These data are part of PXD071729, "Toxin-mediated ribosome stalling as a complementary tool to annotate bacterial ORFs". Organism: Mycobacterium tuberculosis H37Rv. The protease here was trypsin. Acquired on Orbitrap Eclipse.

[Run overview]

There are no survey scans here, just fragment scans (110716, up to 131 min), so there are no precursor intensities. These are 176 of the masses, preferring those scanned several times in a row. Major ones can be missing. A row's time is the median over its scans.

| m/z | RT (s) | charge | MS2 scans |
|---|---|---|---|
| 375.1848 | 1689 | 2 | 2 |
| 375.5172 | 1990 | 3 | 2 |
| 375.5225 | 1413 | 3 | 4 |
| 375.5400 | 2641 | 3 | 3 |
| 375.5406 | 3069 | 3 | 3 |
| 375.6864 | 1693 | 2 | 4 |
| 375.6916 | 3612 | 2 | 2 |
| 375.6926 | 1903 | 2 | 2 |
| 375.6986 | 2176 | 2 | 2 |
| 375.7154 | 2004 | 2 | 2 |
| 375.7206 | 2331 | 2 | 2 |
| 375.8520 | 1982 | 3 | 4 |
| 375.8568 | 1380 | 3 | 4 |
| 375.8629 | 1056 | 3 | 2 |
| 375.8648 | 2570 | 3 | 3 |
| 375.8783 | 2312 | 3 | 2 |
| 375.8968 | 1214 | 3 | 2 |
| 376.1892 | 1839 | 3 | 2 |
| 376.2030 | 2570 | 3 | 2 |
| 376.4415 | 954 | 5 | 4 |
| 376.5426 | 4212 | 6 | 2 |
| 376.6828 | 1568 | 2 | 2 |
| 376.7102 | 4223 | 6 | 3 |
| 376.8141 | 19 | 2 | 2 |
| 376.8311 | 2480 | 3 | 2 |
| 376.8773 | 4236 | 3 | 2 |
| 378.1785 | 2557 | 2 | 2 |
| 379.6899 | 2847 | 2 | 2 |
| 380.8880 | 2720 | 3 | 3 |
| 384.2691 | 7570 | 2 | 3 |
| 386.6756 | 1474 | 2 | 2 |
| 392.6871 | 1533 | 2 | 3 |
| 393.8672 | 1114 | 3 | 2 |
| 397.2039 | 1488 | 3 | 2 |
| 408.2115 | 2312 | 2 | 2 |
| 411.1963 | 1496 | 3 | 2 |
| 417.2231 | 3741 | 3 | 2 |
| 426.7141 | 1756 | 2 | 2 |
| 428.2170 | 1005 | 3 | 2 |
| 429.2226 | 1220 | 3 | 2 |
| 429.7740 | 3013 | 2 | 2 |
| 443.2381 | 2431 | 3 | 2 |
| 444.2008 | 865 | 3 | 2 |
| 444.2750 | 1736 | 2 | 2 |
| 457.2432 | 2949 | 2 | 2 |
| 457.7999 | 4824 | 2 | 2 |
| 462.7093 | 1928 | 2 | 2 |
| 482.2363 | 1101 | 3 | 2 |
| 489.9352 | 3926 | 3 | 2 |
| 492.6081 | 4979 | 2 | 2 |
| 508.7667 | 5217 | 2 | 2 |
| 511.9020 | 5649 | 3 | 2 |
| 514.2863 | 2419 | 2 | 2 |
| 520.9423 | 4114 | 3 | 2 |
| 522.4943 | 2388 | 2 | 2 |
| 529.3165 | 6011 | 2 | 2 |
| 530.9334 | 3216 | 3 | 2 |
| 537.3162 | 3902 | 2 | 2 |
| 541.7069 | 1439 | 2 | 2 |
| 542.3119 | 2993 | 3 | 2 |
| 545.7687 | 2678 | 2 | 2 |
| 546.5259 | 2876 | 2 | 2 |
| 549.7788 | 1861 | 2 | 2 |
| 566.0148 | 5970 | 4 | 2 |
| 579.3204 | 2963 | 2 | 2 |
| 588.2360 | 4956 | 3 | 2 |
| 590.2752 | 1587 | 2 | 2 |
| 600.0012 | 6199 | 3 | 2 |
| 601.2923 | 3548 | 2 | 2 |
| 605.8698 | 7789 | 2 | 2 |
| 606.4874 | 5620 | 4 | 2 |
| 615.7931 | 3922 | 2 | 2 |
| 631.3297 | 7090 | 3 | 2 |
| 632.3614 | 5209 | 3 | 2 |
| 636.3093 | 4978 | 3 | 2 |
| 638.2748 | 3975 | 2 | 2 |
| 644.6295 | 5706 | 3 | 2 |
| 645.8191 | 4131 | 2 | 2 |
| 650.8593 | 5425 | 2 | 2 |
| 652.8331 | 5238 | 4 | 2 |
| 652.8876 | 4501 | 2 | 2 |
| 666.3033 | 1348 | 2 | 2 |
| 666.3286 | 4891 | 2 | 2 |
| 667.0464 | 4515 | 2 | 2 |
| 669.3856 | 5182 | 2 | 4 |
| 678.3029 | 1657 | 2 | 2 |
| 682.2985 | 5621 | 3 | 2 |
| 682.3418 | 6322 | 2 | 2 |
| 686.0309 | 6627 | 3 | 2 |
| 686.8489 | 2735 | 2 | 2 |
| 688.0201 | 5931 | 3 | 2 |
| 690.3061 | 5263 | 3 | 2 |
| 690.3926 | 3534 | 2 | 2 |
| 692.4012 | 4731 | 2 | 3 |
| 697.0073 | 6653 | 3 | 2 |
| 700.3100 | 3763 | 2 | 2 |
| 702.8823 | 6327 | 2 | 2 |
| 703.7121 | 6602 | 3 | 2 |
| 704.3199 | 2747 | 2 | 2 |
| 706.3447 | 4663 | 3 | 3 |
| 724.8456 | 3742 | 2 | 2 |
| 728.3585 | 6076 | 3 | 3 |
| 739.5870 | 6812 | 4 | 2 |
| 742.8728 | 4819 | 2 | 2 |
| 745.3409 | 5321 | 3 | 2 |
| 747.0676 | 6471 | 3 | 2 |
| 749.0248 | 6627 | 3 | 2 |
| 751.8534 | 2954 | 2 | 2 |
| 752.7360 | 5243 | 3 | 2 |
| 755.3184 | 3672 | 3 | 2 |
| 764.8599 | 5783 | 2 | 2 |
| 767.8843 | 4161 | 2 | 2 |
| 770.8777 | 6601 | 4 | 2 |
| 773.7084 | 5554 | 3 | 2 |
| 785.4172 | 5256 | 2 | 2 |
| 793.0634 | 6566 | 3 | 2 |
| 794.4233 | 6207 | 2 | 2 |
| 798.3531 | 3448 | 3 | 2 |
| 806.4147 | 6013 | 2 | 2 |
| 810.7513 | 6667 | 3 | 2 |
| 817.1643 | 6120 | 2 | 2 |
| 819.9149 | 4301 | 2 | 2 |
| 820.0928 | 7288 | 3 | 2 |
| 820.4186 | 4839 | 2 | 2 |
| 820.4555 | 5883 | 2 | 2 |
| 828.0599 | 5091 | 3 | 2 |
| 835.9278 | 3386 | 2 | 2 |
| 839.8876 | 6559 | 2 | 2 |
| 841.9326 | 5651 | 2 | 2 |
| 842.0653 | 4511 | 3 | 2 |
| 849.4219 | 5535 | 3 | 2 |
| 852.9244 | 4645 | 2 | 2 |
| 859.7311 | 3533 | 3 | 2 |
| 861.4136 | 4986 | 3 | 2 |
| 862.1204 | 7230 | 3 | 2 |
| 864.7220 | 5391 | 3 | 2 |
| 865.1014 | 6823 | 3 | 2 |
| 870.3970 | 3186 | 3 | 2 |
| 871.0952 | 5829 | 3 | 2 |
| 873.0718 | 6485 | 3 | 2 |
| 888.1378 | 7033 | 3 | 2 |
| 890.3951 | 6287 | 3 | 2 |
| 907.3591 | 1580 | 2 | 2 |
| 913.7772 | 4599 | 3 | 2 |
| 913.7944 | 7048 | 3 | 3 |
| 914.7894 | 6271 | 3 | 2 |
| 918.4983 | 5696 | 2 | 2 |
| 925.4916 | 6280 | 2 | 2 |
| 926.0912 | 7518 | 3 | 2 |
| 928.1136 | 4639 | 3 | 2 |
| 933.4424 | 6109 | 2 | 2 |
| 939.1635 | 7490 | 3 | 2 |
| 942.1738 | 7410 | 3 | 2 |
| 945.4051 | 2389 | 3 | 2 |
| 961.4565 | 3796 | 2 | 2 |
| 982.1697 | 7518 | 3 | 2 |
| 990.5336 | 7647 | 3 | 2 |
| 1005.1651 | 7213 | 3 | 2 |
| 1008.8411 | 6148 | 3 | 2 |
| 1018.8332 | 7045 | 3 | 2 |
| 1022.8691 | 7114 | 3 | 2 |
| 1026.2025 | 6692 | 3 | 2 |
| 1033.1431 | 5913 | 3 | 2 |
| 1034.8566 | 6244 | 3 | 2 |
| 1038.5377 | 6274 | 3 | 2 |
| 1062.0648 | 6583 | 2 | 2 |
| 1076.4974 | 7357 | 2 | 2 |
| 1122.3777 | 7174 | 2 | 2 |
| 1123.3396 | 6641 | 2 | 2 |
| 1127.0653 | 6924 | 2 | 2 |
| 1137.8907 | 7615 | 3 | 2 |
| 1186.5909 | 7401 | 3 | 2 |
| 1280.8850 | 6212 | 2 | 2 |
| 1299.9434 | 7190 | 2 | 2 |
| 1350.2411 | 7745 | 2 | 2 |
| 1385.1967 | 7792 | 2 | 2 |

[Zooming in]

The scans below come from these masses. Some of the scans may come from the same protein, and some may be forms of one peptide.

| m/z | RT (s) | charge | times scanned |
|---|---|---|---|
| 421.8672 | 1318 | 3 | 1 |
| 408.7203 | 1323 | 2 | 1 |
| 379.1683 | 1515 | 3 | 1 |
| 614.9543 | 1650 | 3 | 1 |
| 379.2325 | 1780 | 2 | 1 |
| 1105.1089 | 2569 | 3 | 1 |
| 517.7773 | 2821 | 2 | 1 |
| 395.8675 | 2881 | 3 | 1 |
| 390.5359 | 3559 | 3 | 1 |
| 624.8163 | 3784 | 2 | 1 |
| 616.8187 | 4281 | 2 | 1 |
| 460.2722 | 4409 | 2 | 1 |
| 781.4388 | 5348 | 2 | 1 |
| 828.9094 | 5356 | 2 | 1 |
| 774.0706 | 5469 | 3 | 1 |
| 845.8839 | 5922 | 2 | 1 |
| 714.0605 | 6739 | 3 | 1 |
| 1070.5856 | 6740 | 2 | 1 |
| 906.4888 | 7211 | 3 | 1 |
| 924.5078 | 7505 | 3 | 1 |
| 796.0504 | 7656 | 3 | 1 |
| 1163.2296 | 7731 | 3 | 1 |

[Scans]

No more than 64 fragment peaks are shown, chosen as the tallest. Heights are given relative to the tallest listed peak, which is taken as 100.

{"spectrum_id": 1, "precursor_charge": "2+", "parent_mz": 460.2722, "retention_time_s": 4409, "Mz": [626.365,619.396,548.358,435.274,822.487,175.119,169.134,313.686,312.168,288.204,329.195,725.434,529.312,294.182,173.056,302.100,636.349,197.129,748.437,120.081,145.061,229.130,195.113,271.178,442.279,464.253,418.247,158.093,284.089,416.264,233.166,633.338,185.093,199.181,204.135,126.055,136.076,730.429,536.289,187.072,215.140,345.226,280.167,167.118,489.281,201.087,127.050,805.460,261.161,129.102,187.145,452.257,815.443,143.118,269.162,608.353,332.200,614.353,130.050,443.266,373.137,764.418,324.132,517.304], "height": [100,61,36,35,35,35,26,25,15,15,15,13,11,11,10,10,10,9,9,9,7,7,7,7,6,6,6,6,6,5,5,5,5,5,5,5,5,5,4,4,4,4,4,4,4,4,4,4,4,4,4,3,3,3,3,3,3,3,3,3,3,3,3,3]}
Plausible peptides: {"PPVPSIPGR": 0.99}
Assigned peaks: 158.09 is y1-NH3, 167.12 is a2, 169.13 is int(PV-CO), 175.12 is y1, 185.09 is int(PS), 195.11 is b2, 197.13 is int(PV), 294.18 is b3, 312.17 is y3-NH3, 313.69 is y6²⁺, 329.20 is y3, 442.28 is y4, 529.31 is y5, 608.35 is y6-H2O, 626.37 is y6, 725.43 is y7, 805.46 is y8-NH3, 822.49 is y8

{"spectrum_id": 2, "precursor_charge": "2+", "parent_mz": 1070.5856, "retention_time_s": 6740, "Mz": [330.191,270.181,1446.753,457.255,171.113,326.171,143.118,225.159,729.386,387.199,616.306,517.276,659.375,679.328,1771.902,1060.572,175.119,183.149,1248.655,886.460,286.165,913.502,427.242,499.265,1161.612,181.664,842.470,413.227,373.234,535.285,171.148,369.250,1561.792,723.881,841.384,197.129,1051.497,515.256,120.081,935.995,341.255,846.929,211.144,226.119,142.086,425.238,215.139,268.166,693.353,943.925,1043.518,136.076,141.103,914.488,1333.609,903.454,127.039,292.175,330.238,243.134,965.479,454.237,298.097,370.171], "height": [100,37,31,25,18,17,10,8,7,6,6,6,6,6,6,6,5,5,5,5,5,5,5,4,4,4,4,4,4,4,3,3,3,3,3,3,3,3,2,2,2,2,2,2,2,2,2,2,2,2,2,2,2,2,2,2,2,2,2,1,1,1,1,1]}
Plausible peptides: {"AVVVPLDPTSTFALITQPDR": 0.99}
Assigned peaks: 120.08 is F immonium, 143.12 is a2, 171.11 is b2, 175.12 is y1, 183.15 is int(PL-CO), 197.13 is int(VP), 211.14 is int(PL), 215.14 is int(IT), 226.12 is int(QP), 270.18 is b3, 326.17 is int(PLD), 341.26 is a4, 369.25 is b4, 370.17 is y3-NH3, 387.20 is y3, 425.24 is int(VPLD), 515.26 is y4, 616.31 is y5, 723.88 is y13²⁺, 729.39 is y6, 842.47 is y7, 886.46 is y16²⁺, 913.50 is y8, 936.00 is y17²⁺, 1060.57 is y9, 1161.61 is y10, 1248.66 is y11, 1446.75 is y13, 1561.79 is y14, 1771.90 is y16

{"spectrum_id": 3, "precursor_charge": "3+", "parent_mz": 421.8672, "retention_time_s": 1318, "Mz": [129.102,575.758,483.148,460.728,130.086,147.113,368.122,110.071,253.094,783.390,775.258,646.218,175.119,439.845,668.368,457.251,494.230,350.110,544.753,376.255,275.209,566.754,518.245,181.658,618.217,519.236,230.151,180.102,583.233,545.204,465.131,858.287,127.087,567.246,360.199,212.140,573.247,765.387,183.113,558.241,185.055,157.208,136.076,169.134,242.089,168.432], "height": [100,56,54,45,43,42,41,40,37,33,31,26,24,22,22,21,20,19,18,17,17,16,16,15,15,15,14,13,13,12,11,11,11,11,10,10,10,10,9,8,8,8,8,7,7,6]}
Plausible peptides: {"IDDHDYETKK": 0.99}
Assigned peaks: 110.07 is H immonium, 129.10 is y1-H2O, 130.09 is y1-NH3, 136.08 is Y immonium, 147.11 is y1, 275.21 is y2, 368.12 is int(DDH), 376.26 is y3, 460.73 is y7²⁺, 483.15 is int(DDHD), 518.25 is y8²⁺, 545.20 is int(HDYE), 566.75 is y9-H2O²⁺, 567.25 is y9-NH3²⁺, 575.76 is y9²⁺, 668.37 is y5, 765.39 is y6-H2O, 783.39 is y6

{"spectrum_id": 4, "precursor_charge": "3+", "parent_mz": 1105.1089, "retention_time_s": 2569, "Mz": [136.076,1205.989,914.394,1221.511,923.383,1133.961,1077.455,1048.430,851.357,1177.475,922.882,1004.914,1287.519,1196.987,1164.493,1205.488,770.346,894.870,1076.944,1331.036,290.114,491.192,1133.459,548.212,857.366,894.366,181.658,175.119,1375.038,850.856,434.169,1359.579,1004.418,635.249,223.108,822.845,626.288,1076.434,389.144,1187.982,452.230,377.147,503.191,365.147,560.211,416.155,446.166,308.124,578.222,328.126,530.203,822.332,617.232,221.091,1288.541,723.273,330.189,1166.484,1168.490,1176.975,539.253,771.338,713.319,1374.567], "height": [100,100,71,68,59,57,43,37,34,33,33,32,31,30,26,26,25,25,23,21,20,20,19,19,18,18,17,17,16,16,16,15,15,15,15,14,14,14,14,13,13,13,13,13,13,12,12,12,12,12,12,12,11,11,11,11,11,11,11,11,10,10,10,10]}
Plausible peptides: unidentified
Seems to contain ions of: GSYGSGGSSYGSGGGSYGSGGGGGGHGSYGSGSSSGGYR, 3+, precursor 1104.77. Ions: 175.12 is y1, 308.12 is b3, 365.15 is b4, 539.25 is y5, 626.29 is y6, 713.32 is y7, 770.35 is y8, 914.39 is y10, 1077.46 is y11, 1164.49 is y12, 1221.51 is y13

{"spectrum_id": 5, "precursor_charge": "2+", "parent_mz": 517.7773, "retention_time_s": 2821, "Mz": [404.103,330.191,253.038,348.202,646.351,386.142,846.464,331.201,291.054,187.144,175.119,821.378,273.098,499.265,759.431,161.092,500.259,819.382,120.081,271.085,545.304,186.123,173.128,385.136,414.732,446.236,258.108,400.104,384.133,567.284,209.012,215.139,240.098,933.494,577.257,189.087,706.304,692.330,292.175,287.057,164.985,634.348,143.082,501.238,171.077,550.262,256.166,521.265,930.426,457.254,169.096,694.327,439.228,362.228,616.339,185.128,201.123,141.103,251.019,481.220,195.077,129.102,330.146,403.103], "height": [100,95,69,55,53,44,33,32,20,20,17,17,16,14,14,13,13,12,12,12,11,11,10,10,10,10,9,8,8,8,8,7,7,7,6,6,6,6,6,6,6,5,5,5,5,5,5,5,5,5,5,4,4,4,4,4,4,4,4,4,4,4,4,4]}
Plausible peptides: {"TSSITVDGVR": 0.99}
Assigned peaks: 161.09 is a2, 171.08 is b2-H2O, 175.12 is y1, 189.09 is b2, 258.11 is b3-H2O, 414.73 is y8-H2O²⁺, 446.24 is y4, 545.30 is y5, 646.35 is y6, 759.43 is y7, 846.46 is y8, 933.49 is y9

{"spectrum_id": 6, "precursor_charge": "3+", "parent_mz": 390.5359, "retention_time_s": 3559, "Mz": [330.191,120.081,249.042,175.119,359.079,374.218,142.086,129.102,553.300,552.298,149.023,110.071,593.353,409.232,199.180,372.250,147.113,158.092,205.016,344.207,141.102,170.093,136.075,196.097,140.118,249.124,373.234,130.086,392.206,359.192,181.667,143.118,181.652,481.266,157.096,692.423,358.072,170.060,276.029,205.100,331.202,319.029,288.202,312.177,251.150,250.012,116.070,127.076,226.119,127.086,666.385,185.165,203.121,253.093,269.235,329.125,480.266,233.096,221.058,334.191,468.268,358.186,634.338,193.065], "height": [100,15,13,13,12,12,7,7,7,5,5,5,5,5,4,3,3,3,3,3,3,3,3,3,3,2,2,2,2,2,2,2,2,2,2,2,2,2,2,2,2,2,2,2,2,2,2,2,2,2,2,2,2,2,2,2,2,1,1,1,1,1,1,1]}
Plausible peptides: {"NMTMVLAPHR": 0.90}
Assigned peaks: 110.07 is H immonium, 158.09 is y1-NH3, 175.12 is y1, 312.18 is y2, 329.13 is b3-H2O, 392.21 is y3-NH3, 409.23 is y3, 480.27 is y4, 593.35 is y5, 692.42 is y6

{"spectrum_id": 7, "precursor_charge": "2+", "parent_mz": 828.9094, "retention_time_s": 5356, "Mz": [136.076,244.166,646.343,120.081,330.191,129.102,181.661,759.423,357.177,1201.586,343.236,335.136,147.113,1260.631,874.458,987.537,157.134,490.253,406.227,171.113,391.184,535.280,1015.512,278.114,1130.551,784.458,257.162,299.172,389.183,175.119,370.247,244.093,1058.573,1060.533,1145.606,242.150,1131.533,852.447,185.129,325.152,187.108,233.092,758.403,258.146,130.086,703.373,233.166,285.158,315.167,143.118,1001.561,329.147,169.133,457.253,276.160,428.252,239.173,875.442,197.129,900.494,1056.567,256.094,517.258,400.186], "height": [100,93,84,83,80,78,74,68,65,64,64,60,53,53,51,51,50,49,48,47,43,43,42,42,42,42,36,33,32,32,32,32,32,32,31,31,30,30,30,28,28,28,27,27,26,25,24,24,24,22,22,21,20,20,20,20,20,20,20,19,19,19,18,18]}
Plausible peptides: {"LGADVADYGFIETSAK": 0.99}
Assigned peaks: 120.08 is F immonium, 129.10 is y1-H2O, 130.09 is y1-NH3, 136.08 is Y immonium, 143.12 is a2, 147.11 is y1, 171.11 is b2, 242.15 is b3, 244.09 is int(GAD), 357.18 is b4, 406.23 is y4, 517.26 is y5-H2O, 852.45 is y8, 1015.51 is y9, 1201.59 is y11
Probable second peptide in the scan: IAGGVDSALDIGVVDEK, 2+, precursor 829.44. Ions: 185.13 is b2, 299.17 is b4, 391.18 is y3, 490.25 is y4, 646.34 is y6, 759.42 is y7, 874.46 is y8, 987.54 is y9, 1058.57 is y10, 1145.61 is y11, 1260.63 is y12

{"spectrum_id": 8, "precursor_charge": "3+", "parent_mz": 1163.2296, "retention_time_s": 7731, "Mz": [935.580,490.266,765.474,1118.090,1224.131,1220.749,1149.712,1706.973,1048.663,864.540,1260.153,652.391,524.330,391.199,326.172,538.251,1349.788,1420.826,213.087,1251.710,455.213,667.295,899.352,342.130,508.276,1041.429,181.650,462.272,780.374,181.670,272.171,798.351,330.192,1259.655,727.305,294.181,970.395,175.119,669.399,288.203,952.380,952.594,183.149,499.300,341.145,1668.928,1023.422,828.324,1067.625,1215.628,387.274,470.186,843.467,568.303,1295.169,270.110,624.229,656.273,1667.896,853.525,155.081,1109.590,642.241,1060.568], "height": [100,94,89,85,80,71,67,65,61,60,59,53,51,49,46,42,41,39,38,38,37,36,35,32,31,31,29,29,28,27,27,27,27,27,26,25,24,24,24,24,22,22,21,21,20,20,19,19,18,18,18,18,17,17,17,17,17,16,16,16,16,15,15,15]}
Plausible peptides: {"GDAGPDEWAAAPDPLDELSC(cam)AEATLAVLQHVLR": 0.99}
Assigned peaks: 155.08 is int(GP), 175.12 is y1, 213.09 is int(PD), 270.11 is int(GPD), 288.20 is y2, 326.17 is int(DPL), 341.15 is int(DAGP), 342.13 is int(PDE), 387.27 is y3, 455.21 is int(PLDE), 524.33 is y4, 538.25 is int(PDPLD), 624.23 is b7-H2O, 642.24 is b7, 652.39 is y5, 667.30 is int(PDPLDE), 765.47 is y6, 828.32 is b8, 864.54 is y7, 899.35 is b9, 935.58 is y8, 952.38 is b10-H2O, 970.40 is b10, 1023.42 is b11-H2O, 1041.43 is b11, 1048.66 is y9, 1060.57 is y19-H2O²⁺, 1109.59 is y20-NH3²⁺, 1118.09 is y20²⁺, 1149.71 is y10, 1215.63 is y22-NH3²⁺, 1220.75 is y11, 1224.13 is y22²⁺, 1259.66 is y23²⁺, 1260.15 is y23²⁺+i, 1295.17 is y24²⁺, 1349.79 is y12, 1420.83 is y13, 1667.90 is y15

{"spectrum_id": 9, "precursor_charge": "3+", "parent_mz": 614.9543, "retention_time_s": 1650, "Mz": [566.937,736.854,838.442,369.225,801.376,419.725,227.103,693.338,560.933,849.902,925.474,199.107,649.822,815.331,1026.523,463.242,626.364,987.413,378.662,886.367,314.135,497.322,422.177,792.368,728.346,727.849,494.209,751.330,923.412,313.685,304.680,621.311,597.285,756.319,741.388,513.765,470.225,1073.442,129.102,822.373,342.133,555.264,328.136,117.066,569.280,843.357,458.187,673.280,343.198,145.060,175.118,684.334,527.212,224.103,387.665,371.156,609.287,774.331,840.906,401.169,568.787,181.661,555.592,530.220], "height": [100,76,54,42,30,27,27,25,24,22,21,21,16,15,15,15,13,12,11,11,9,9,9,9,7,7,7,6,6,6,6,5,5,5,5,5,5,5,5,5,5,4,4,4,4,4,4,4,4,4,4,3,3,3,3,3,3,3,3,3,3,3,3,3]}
Plausible peptides: {"GSPESSGSQTSPDEKPPR": 0.99}
Assigned peaks: 117.07 is a2, 145.06 is b2, 175.12 is y1, 199.11 is int(PE-CO), 224.10 is b3-H2O, 227.10 is int(PE), 304.68 is y5-H2O²⁺, 313.69 is y5²⁺, 314.14 is int(SPE), 369.23 is y3, 371.16 is b4, 401.17 is int(SPES), 419.73 is y7²⁺, 458.19 is b5, 463.24 is y8²⁺, 470.23 is int(PDEK), 497.32 is y4, 513.77 is y9²⁺, 527.21 is b6-H2O, 566.94 is y16³⁺, 568.79 is y10-H2O²⁺, 569.28 is y10-NH3²⁺, 621.31 is y11²⁺, 626.36 is y5, 649.82 is y12²⁺, 684.33 is y13-H2O²⁺, 693.34 is y13²⁺, 727.85 is y14-H2O²⁺, 728.35 is y14-NH3²⁺, 736.85 is y14²⁺, 741.39 is y6, 792.37 is y15-H2O²⁺, 801.38 is y15²⁺, 838.44 is y7, 849.90 is y16²⁺, 925.47 is y8, 1026.52 is y9

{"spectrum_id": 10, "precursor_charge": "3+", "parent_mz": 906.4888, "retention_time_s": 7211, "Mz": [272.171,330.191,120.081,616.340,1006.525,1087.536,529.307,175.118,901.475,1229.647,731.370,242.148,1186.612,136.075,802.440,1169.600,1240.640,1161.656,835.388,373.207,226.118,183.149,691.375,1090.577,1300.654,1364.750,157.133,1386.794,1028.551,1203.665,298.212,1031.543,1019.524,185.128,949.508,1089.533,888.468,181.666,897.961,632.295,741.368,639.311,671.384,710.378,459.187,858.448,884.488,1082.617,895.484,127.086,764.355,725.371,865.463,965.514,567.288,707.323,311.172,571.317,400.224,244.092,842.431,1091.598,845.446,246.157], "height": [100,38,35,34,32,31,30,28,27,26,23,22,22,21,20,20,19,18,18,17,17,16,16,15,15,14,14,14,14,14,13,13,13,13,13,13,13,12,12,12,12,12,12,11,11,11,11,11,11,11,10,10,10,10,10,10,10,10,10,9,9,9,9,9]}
Plausible peptides: {"AILIEDLLTHTSGLAYGFSVSGPISR": 0.90}
Assigned peaks: 120.08 is F immonium, 136.08 is Y immonium, 157.13 is a2, 175.12 is y1, 185.13 is b2, 242.15 is int(GLA), 298.21 is b3, 529.31 is y5, 616.34 is y6, 802.44 is y8, 949.51 is y9, 1006.53 is y10, 1169.60 is y11, 1240.64 is y12, 1364.75 is b13

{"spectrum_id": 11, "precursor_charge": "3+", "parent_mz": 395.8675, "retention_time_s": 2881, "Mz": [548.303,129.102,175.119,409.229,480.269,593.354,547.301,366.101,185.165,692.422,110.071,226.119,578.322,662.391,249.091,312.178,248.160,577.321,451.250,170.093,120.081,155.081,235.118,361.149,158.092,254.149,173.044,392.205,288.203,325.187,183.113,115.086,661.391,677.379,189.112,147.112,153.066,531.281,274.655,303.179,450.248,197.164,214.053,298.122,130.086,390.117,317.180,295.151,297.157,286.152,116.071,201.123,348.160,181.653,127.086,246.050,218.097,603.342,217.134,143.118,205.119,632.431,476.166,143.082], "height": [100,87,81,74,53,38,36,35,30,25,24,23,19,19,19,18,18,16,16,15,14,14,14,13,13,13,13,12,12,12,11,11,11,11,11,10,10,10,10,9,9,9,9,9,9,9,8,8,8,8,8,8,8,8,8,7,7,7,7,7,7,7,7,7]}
Relative to scan 6, the neutral mass is about 15.99 Da heavier. The peaks in common include scan 6's y1, y2, y3, y4, y5 and y6.
Plausible peptides: {"NMTM(ox)VLAPHR": 0.80, "NM(ox)TMVLAPHR": 0.20}
The fragments leave the site open.
Assigned peaks for the leading candidate: 110.07 is H immonium, 158.09 is y1-NH3, 175.12 is y1, 205.12 is y3²⁺, 218.10 is a2, 295.15 is y2-NH3, 312.18 is y2, 348.16 is int(TM(ox)V), 392.21 is y3-NH3, 409.23 is y3, 476.17 is b4-H2O, 480.27 is y4, 593.35 is y5, 692.42 is y6

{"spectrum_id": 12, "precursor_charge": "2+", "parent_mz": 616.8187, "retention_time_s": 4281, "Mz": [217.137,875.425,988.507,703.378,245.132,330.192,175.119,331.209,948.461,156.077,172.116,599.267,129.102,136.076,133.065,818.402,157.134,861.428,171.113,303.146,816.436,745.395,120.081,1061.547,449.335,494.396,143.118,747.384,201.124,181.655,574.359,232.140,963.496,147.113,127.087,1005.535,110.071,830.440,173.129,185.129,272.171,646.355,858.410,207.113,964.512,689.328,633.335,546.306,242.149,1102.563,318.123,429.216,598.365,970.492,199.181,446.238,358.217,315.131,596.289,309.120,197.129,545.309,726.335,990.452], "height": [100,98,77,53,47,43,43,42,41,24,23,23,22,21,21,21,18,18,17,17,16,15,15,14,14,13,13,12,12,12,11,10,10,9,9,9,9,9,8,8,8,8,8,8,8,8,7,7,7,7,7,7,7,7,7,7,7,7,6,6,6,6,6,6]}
Plausible peptides: {"MLLGDGTVDGVR": 0.99}
Assigned peaks: 143.12 is int(LG-CO), 171.11 is int(LG), 173.13 is int(TV-CO), 175.12 is y1, 201.12 is int(TV), 217.14 is a2, 245.13 is b2, 331.21 is y3, 358.22 is b3, 429.22 is y4-NH3, 446.24 is y4, 545.31 is y5, 646.36 is y6, 703.38 is y7, 818.40 is y8, 858.41 is y9-NH3, 875.43 is y9, 970.49 is y10-H2O, 988.51 is y10

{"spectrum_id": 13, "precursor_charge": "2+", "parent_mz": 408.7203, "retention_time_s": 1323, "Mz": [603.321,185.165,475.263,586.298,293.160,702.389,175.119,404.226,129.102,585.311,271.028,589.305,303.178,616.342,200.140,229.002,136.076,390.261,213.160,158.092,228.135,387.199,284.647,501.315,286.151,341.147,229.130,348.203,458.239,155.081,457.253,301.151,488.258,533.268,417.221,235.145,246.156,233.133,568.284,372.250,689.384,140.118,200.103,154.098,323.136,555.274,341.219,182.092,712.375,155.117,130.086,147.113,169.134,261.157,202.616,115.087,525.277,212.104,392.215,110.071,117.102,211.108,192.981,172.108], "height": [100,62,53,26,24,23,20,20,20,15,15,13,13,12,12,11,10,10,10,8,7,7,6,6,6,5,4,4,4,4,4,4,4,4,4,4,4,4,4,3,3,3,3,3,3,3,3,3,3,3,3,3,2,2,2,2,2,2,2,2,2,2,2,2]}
Plausible peptides: {"NITAAGGGR": 0.99}
Assigned peaks: 158.09 is y1-NH3, 175.12 is y1, 200.14 is a2, 211.11 is b2-NH3, 228.14 is b2, 286.15 is y7-H2O²⁺, 417.22 is y5, 488.26 is y6, 589.31 is y7, 702.39 is y8

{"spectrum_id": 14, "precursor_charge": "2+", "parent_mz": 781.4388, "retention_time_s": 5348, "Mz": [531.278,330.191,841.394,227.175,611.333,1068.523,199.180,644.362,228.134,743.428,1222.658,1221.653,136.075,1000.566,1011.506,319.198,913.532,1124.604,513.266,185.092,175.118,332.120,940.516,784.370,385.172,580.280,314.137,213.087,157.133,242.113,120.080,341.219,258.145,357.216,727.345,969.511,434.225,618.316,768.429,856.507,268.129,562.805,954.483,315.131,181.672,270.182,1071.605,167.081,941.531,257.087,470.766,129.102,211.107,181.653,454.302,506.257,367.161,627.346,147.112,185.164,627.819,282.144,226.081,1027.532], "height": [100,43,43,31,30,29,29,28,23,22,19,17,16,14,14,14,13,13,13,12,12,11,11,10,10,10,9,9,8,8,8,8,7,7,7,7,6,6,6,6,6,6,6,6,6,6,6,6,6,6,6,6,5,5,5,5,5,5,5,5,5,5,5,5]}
Plausible peptides: {"VQLPPSPAGAVQELR": 0.90}
Assigned peaks: 175.12 is y1, 211.11 is b2-NH3, 228.13 is b2, 282.14 is int(PPS), 341.22 is b3, 470.77 is y9²⁺, 562.81 is y11²⁺, 611.33 is y12²⁺, 627.35 is y5-NH3, 644.36 is y5, 940.52 is y9, 1124.60 is y11, 1221.65 is y12, 1222.66 is y12+i
Probable second peptide in the scan: ILVQANEAETTTASGLVIPDTAK, 3+, precursor 781.42. Ions: 147.11 is y1, 227.18 is b2, 319.20 is y3, 434.23 is y4, 454.30 is b4, 531.28 is y5, 743.43 is y7, 768.43 is b7, 856.51 is y8, 913.53 is y9, 1000.57 is y10, 1071.61 is y11

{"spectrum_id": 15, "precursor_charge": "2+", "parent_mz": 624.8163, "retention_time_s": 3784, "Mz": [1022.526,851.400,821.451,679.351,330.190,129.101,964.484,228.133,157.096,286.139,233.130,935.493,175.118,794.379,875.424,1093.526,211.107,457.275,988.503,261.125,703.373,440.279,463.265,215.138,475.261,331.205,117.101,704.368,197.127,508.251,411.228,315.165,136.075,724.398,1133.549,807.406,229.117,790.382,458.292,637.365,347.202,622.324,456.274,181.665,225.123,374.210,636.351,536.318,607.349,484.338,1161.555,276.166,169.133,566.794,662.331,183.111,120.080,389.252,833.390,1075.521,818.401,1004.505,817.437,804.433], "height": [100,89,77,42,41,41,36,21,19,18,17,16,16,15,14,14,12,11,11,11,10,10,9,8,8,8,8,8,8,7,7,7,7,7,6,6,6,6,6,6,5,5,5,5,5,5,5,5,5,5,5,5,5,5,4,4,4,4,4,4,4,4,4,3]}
Against scan 12, the neutral mass is about 16.00 Da heavier. Shared peaks include that scan's y1, y3, y7, y8, y9 and y10. Shifted by that mass: that scan's b2 to 261.13, b3 to 374.21.
Plausible peptides: {"M(ox)LLGDGTVDGVR": 0.90}
Assigned peaks: 175.12 is y1, 197.13 is b2-CH4SO, 233.13 is a2, 261.13 is b2, 315.17 is y6-NH3²⁺, 331.21 is y3, 374.21 is b3, 703.37 is y7, 818.40 is y8, 875.42 is y9, 988.50 is y10
Probable second peptide in the scan: VQSNPSTFLTR, 2+, precursor 625.33. Ions: 228.13 is b2, 276.17 is y2, 389.25 is y3, 536.32 is y4, 637.37 is y5, 724.40 is y6, 821.45 is y7, 935.49 is y8, 1022.53 is y9

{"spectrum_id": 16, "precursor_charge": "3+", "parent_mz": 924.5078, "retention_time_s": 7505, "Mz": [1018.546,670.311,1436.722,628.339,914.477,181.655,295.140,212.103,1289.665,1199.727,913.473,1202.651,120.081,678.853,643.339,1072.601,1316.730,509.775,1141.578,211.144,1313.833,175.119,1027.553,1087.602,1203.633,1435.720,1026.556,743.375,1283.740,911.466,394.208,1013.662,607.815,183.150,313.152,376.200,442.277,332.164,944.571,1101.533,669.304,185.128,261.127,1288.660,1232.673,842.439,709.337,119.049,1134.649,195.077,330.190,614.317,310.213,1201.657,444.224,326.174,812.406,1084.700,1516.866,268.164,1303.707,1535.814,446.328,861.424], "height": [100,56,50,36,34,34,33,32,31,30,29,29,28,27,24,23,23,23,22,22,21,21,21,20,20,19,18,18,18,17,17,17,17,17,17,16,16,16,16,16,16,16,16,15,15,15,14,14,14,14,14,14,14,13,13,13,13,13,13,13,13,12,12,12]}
Plausible peptides: {"LPFGQGPDVWLAALATLPLVHQPGDR with an M+3 precursor": 0.90}
Assigned peaks: 120.08 is F immonium, 175.12 is y1, 183.15 is a2, 211.14 is b2, 310.21 is int(PLV), 444.22 is y4, 509.78 is y9²⁺, 709.34 is y6, 812.41 is b8, 911.47 is b9, 1018.55 is y9, 1027.55 is y19-H2O²⁺, 1202.65 is b23-H2O²⁺, 1232.67 is y11, 1303.71 is y12

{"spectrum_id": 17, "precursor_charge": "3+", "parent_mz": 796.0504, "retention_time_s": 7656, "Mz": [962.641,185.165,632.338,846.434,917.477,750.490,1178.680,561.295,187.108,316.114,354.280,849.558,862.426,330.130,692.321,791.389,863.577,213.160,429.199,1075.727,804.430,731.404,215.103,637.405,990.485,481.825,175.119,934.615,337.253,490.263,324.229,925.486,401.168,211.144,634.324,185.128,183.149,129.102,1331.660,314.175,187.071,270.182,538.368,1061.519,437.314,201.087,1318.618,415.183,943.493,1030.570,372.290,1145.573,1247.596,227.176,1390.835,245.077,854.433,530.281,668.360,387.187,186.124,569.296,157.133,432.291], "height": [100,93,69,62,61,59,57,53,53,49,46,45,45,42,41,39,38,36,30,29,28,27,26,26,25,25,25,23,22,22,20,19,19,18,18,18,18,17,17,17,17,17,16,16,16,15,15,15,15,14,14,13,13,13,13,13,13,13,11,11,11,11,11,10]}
Plausible peptides: {"DVDAPLETQVADAAQAVMEAWR": 0.99}
Assigned peaks: 175.12 is y1, 187.11 is a2, 215.10 is b2, 330.13 is b3, 401.17 is b4, 569.30 is int(PLETQ), 668.36 is int(PLETQV), 692.32 is y5, 791.39 is y6, 862.43 is y7, 990.49 is y8, 1061.52 is y9, 1247.60 is y11, 1318.62 is y12
Probable second peptide in the scan: VITTDLAQTLGEDLADVAATVDR, 3+, precursor 796.42. Ions: 213.16 is b2, 490.26 is y4, 530.28 is b5, 632.34 is y6, 731.40 is y7, 846.43 is y8, 917.48 is y9

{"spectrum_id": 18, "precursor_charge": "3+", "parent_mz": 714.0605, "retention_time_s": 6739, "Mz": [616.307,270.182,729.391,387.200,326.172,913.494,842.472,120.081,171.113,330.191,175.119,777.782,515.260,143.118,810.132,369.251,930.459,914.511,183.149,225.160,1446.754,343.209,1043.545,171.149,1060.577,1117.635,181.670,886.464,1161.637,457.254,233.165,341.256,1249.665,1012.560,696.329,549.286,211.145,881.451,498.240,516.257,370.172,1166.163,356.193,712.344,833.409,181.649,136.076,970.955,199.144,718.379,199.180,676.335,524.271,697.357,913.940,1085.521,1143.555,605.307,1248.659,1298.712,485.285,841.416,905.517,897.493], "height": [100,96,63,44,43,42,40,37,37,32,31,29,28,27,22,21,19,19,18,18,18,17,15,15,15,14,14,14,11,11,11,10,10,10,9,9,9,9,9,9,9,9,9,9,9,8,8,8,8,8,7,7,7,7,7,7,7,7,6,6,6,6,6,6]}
Same neutral mass as scan 2, in a different charge state and at about the same time. Shared peaks include that scan's y5, y6, y7, y9, y10, y11, y13 and y16²⁺.
Plausible peptides: {"AVVVPLDPTSTFALITQPDR": 0.99}
Assigned peaks: 120.08 is F immonium, 143.12 is a2, 171.11 is b2, 171.15 is int(VV-CO), 175.12 is y1, 183.15 is int(PL-CO), 199.14 is int(VV), 211.15 is int(PL), 270.18 is b3, 326.17 is int(PLD), 341.26 is a4, 356.19 is y6-H2O²⁺, 369.25 is b4, 370.17 is y3-NH3, 387.20 is y3, 457.25 is y8²⁺, 515.26 is y4, 524.27 is int(PLDPT), 616.31 is y5, 729.39 is y6, 842.47 is y7, 886.46 is y16²⁺, 1043.55 is y9-NH3, 1060.58 is y9, 1161.64 is y10, 1248.66 is y11, 1298.71 is b13, 1446.75 is y13

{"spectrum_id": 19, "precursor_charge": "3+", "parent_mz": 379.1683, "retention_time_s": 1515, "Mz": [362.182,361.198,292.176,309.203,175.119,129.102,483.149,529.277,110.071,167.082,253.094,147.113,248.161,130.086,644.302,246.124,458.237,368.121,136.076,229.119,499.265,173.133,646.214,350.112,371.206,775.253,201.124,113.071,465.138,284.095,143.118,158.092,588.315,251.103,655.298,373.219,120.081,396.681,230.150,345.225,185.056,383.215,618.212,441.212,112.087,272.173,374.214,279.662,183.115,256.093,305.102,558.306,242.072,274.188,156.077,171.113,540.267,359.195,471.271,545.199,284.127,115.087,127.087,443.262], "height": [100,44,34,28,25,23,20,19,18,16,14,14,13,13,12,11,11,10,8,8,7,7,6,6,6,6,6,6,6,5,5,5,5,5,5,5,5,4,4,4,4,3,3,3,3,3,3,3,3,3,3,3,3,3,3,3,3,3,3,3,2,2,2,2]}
Against scan 3, this peptide measures about 128.10 Da lighter. Recurring here: scan 3's y1. Moved by the same mass, divided by the ion's charge: scan 3's y3 to 248.16 (y2 here), y5 to 540.27 (y4 here), y6 to 655.30 (y5 here), y7²⁺ to 396.68 (y6²⁺ here).
Plausible peptides: {"IDDHDYETK": 0.99}
Assigned peaks: 110.07 is H immonium, 129.10 is y1-H2O, 130.09 is y1-NH3, 136.08 is Y immonium, 147.11 is y1, 201.12 is a2, 229.12 is b2, 230.15 is y2-H2O, 248.16 is y2, 359.20 is y3-H2O, 396.68 is y6²⁺, 540.27 is y4, 655.30 is y5

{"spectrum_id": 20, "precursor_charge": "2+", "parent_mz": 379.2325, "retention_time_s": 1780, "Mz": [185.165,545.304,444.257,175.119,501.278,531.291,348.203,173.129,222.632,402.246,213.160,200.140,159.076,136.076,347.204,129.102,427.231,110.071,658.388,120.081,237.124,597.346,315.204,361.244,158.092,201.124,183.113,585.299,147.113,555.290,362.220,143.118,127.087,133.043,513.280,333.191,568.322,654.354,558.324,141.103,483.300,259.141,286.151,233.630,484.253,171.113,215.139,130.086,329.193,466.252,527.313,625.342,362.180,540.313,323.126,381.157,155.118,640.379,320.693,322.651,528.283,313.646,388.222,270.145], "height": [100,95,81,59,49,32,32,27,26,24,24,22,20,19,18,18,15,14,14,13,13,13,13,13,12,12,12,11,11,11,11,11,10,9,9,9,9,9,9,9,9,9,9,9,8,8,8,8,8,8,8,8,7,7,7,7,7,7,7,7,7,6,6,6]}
Plausible peptides: {"VITPATR": 0.99}
Assigned peaks: 158.09 is y1-NH3, 175.12 is y1, 185.17 is a2, 213.16 is b2, 215.14 is int(IT), 222.63 is y4²⁺, 259.14 is y2-NH3, 270.15 is int(TPA), 320.69 is y6-H2O²⁺, 329.19 is y3-H2O, 347.20 is y3, 427.23 is y4-NH3, 444.26 is y4, 528.28 is y5-NH3, 545.30 is y5, 640.38 is y6-H2O, 658.39 is y6

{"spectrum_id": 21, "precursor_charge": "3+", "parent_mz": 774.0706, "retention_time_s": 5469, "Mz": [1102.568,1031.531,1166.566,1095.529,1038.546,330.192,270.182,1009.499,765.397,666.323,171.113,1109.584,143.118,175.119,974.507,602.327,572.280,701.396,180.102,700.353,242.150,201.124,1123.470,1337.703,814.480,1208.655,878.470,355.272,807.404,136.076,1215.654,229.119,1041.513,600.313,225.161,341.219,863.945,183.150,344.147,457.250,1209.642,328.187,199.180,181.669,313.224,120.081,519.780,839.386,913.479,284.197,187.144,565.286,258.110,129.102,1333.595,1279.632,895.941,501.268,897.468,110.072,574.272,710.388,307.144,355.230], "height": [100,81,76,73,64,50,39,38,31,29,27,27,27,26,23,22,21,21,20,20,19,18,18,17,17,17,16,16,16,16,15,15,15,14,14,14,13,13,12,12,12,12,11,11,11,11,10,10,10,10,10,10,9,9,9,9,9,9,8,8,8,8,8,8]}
Plausible peptides: {"VAADADLDLVEVAPNARPPVC(cam)K": 0.90}
Assigned peaks: 129.10 is y1-H2O, 143.12 is a2, 171.11 is b2, 242.15 is b3, 258.11 is int(AAD), 307.14 is y2, 328.19 is int(DLV), 344.15 is int(DLD), 519.78 is y9²⁺, 600.31 is y5, 1038.55 is y9, 1109.58 is y10, 1208.66 is y11, 1337.70 is y12
Probable second peptide in the scan: VGLIAGC(cam)LVTSGVM(ox)R, 2+, precursor 774.92. Ions: 175.12 is y1, 270.18 is b3, 666.32 is y6, 765.40 is y7, 878.47 is y8, 1095.53 is y10, 1166.57 is y11

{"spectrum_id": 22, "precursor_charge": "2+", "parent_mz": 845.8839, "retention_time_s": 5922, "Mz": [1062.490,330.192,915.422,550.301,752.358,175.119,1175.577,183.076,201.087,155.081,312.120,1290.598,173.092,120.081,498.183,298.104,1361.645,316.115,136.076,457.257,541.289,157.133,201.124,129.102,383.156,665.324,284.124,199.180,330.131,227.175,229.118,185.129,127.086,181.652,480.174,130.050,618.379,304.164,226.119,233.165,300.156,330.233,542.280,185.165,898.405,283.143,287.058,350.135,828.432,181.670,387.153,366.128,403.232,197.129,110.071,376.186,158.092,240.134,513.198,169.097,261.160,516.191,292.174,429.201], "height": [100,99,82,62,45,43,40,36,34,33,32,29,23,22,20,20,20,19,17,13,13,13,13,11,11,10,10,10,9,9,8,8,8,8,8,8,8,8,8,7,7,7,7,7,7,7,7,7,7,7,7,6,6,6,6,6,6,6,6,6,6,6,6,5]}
Plausible peptides: {"EAEADLFYSDFVER": 0.99}
Assigned peaks: 120.08 is F immonium, 136.08 is Y immonium, 158.09 is y1-NH3, 173.09 is a2, 175.12 is y1, 183.08 is b2-H2O, 201.09 is b2, 201.12 is int(DL-CO), 229.12 is int(DL), 233.17 is int(LF-CO), 261.16 is int(LF), 298.10 is int(EAD-H2O), 300.16 is int(ADL), 304.16 is y2, 312.12 is b3-H2O, 316.12 is int(EAD), 330.13 is b3, 350.14 is int(SDF), 366.13 is int(YSD), 376.19 is int(DLF), 383.16 is b4-H2O, 387.15 is int(AEAD), 403.23 is y3, 429.20 is int(EADL), 498.18 is b5-H2O, 513.20 is int(FYSD), 516.19 is b5, 550.30 is y4, 665.32 is y5, 752.36 is y6, 898.41 is y7-NH3, 915.42 is y7, 1062.49 is y8, 1175.58 is y9, 1290.60 is y10, 1361.65 is y11

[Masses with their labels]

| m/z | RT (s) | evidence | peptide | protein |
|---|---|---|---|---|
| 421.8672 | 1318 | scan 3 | IDDHDYETKK | infC |
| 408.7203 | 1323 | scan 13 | NITAAGGGR | Conserved protein (O06389) |
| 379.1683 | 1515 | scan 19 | IDDHDYETK | infC |
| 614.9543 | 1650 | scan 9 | GSPESSGSQTSPDEKPPR | sppA |
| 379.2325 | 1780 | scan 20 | VITPATR | Probable transcriptional regulatory protein (Possibly ArsR-family) (O53773) |
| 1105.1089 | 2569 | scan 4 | unassigned | - |
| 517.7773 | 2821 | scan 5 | TSSITVDGVR | Probable membrane glycine and proline rich protein (O53445) |
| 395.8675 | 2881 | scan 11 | NMTM(ox)VLAPHR (site uncertain) | infC |
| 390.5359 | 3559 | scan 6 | NMTMVLAPHR | infC |
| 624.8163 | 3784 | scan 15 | M(ox)LLGDGTVDGVR | Rv1367c |
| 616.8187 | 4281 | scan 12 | MLLGDGTVDGVR | Rv1367c |
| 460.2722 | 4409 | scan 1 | PPVPSIPGR | sppA |
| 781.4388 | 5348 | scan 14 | VQLPPSPAGAVQELR | sppA |
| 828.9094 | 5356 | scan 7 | LGADVADYGFIETSAK | infC |
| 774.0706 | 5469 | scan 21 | VAADADLDLVEVAPNARPPVC(cam)K | infC |
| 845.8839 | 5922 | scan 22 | EAEADLFYSDFVER | sppA |
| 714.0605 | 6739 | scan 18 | AVVVPLDPTSTFALITQPDR | Probable transcriptional regulatory protein (Possibly ArsR-family) (O53773) |
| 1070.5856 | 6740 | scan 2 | AVVVPLDPTSTFALITQPDR | Probable transcriptional regulatory protein (Possibly ArsR-family) (O53773) |
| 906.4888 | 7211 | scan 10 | AILIEDLLTHTSGLAYGFSVSGPISR | Rv1367c |
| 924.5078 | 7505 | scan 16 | LPFGQGPDVWLAALATLPLVHQPGDR with an M+3 precursor | Rv1367c |
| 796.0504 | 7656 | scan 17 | DVDAPLETQVADAAQAVMEAWR | Probable transcriptional regulatory protein (Possibly ArsR-family) (O53773) |
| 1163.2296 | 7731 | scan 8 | GDAGPDEWAAAPDPLDELSC(cam)AEATLAVLQHVLR | Probable transcriptional regulatory protein (Possibly ArsR-family) (O53773) |

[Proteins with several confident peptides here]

- Scans 1, 9, 14 and 22: 4 peptides of Possible protease IV SppA (Endopeptidase IV) (Signal peptide peptidase) (sppA, P95072). These scans cover residues 110-124, 285-302, 318-326 and 490-503 of its 623 residues.
- Scans 2, 8, 17, 18 and 20: 4 peptides of Probable transcriptional regulatory protein (Possibly ArsR-family) (Rv0576, O53773). These scans cover residues 108-127, 234-266, 310-331 and 391-397 of its 434 residues.
- Scans 3, 6, 7, 11, 19 and 21: 5 peptides of Translation initiation factor IF-3 (infC, P9WKJ9). These scans cover residues 37-58, 94-103, 140-155 and 160-169 of its 201 residues.
- Scans 10, 12, 15 and 16: 3 peptides of Protein Rv1367c (Rv1367c, P9WLZ3). These scans cover residues 113-138, 143-168 and 266-277 of its 401 residues.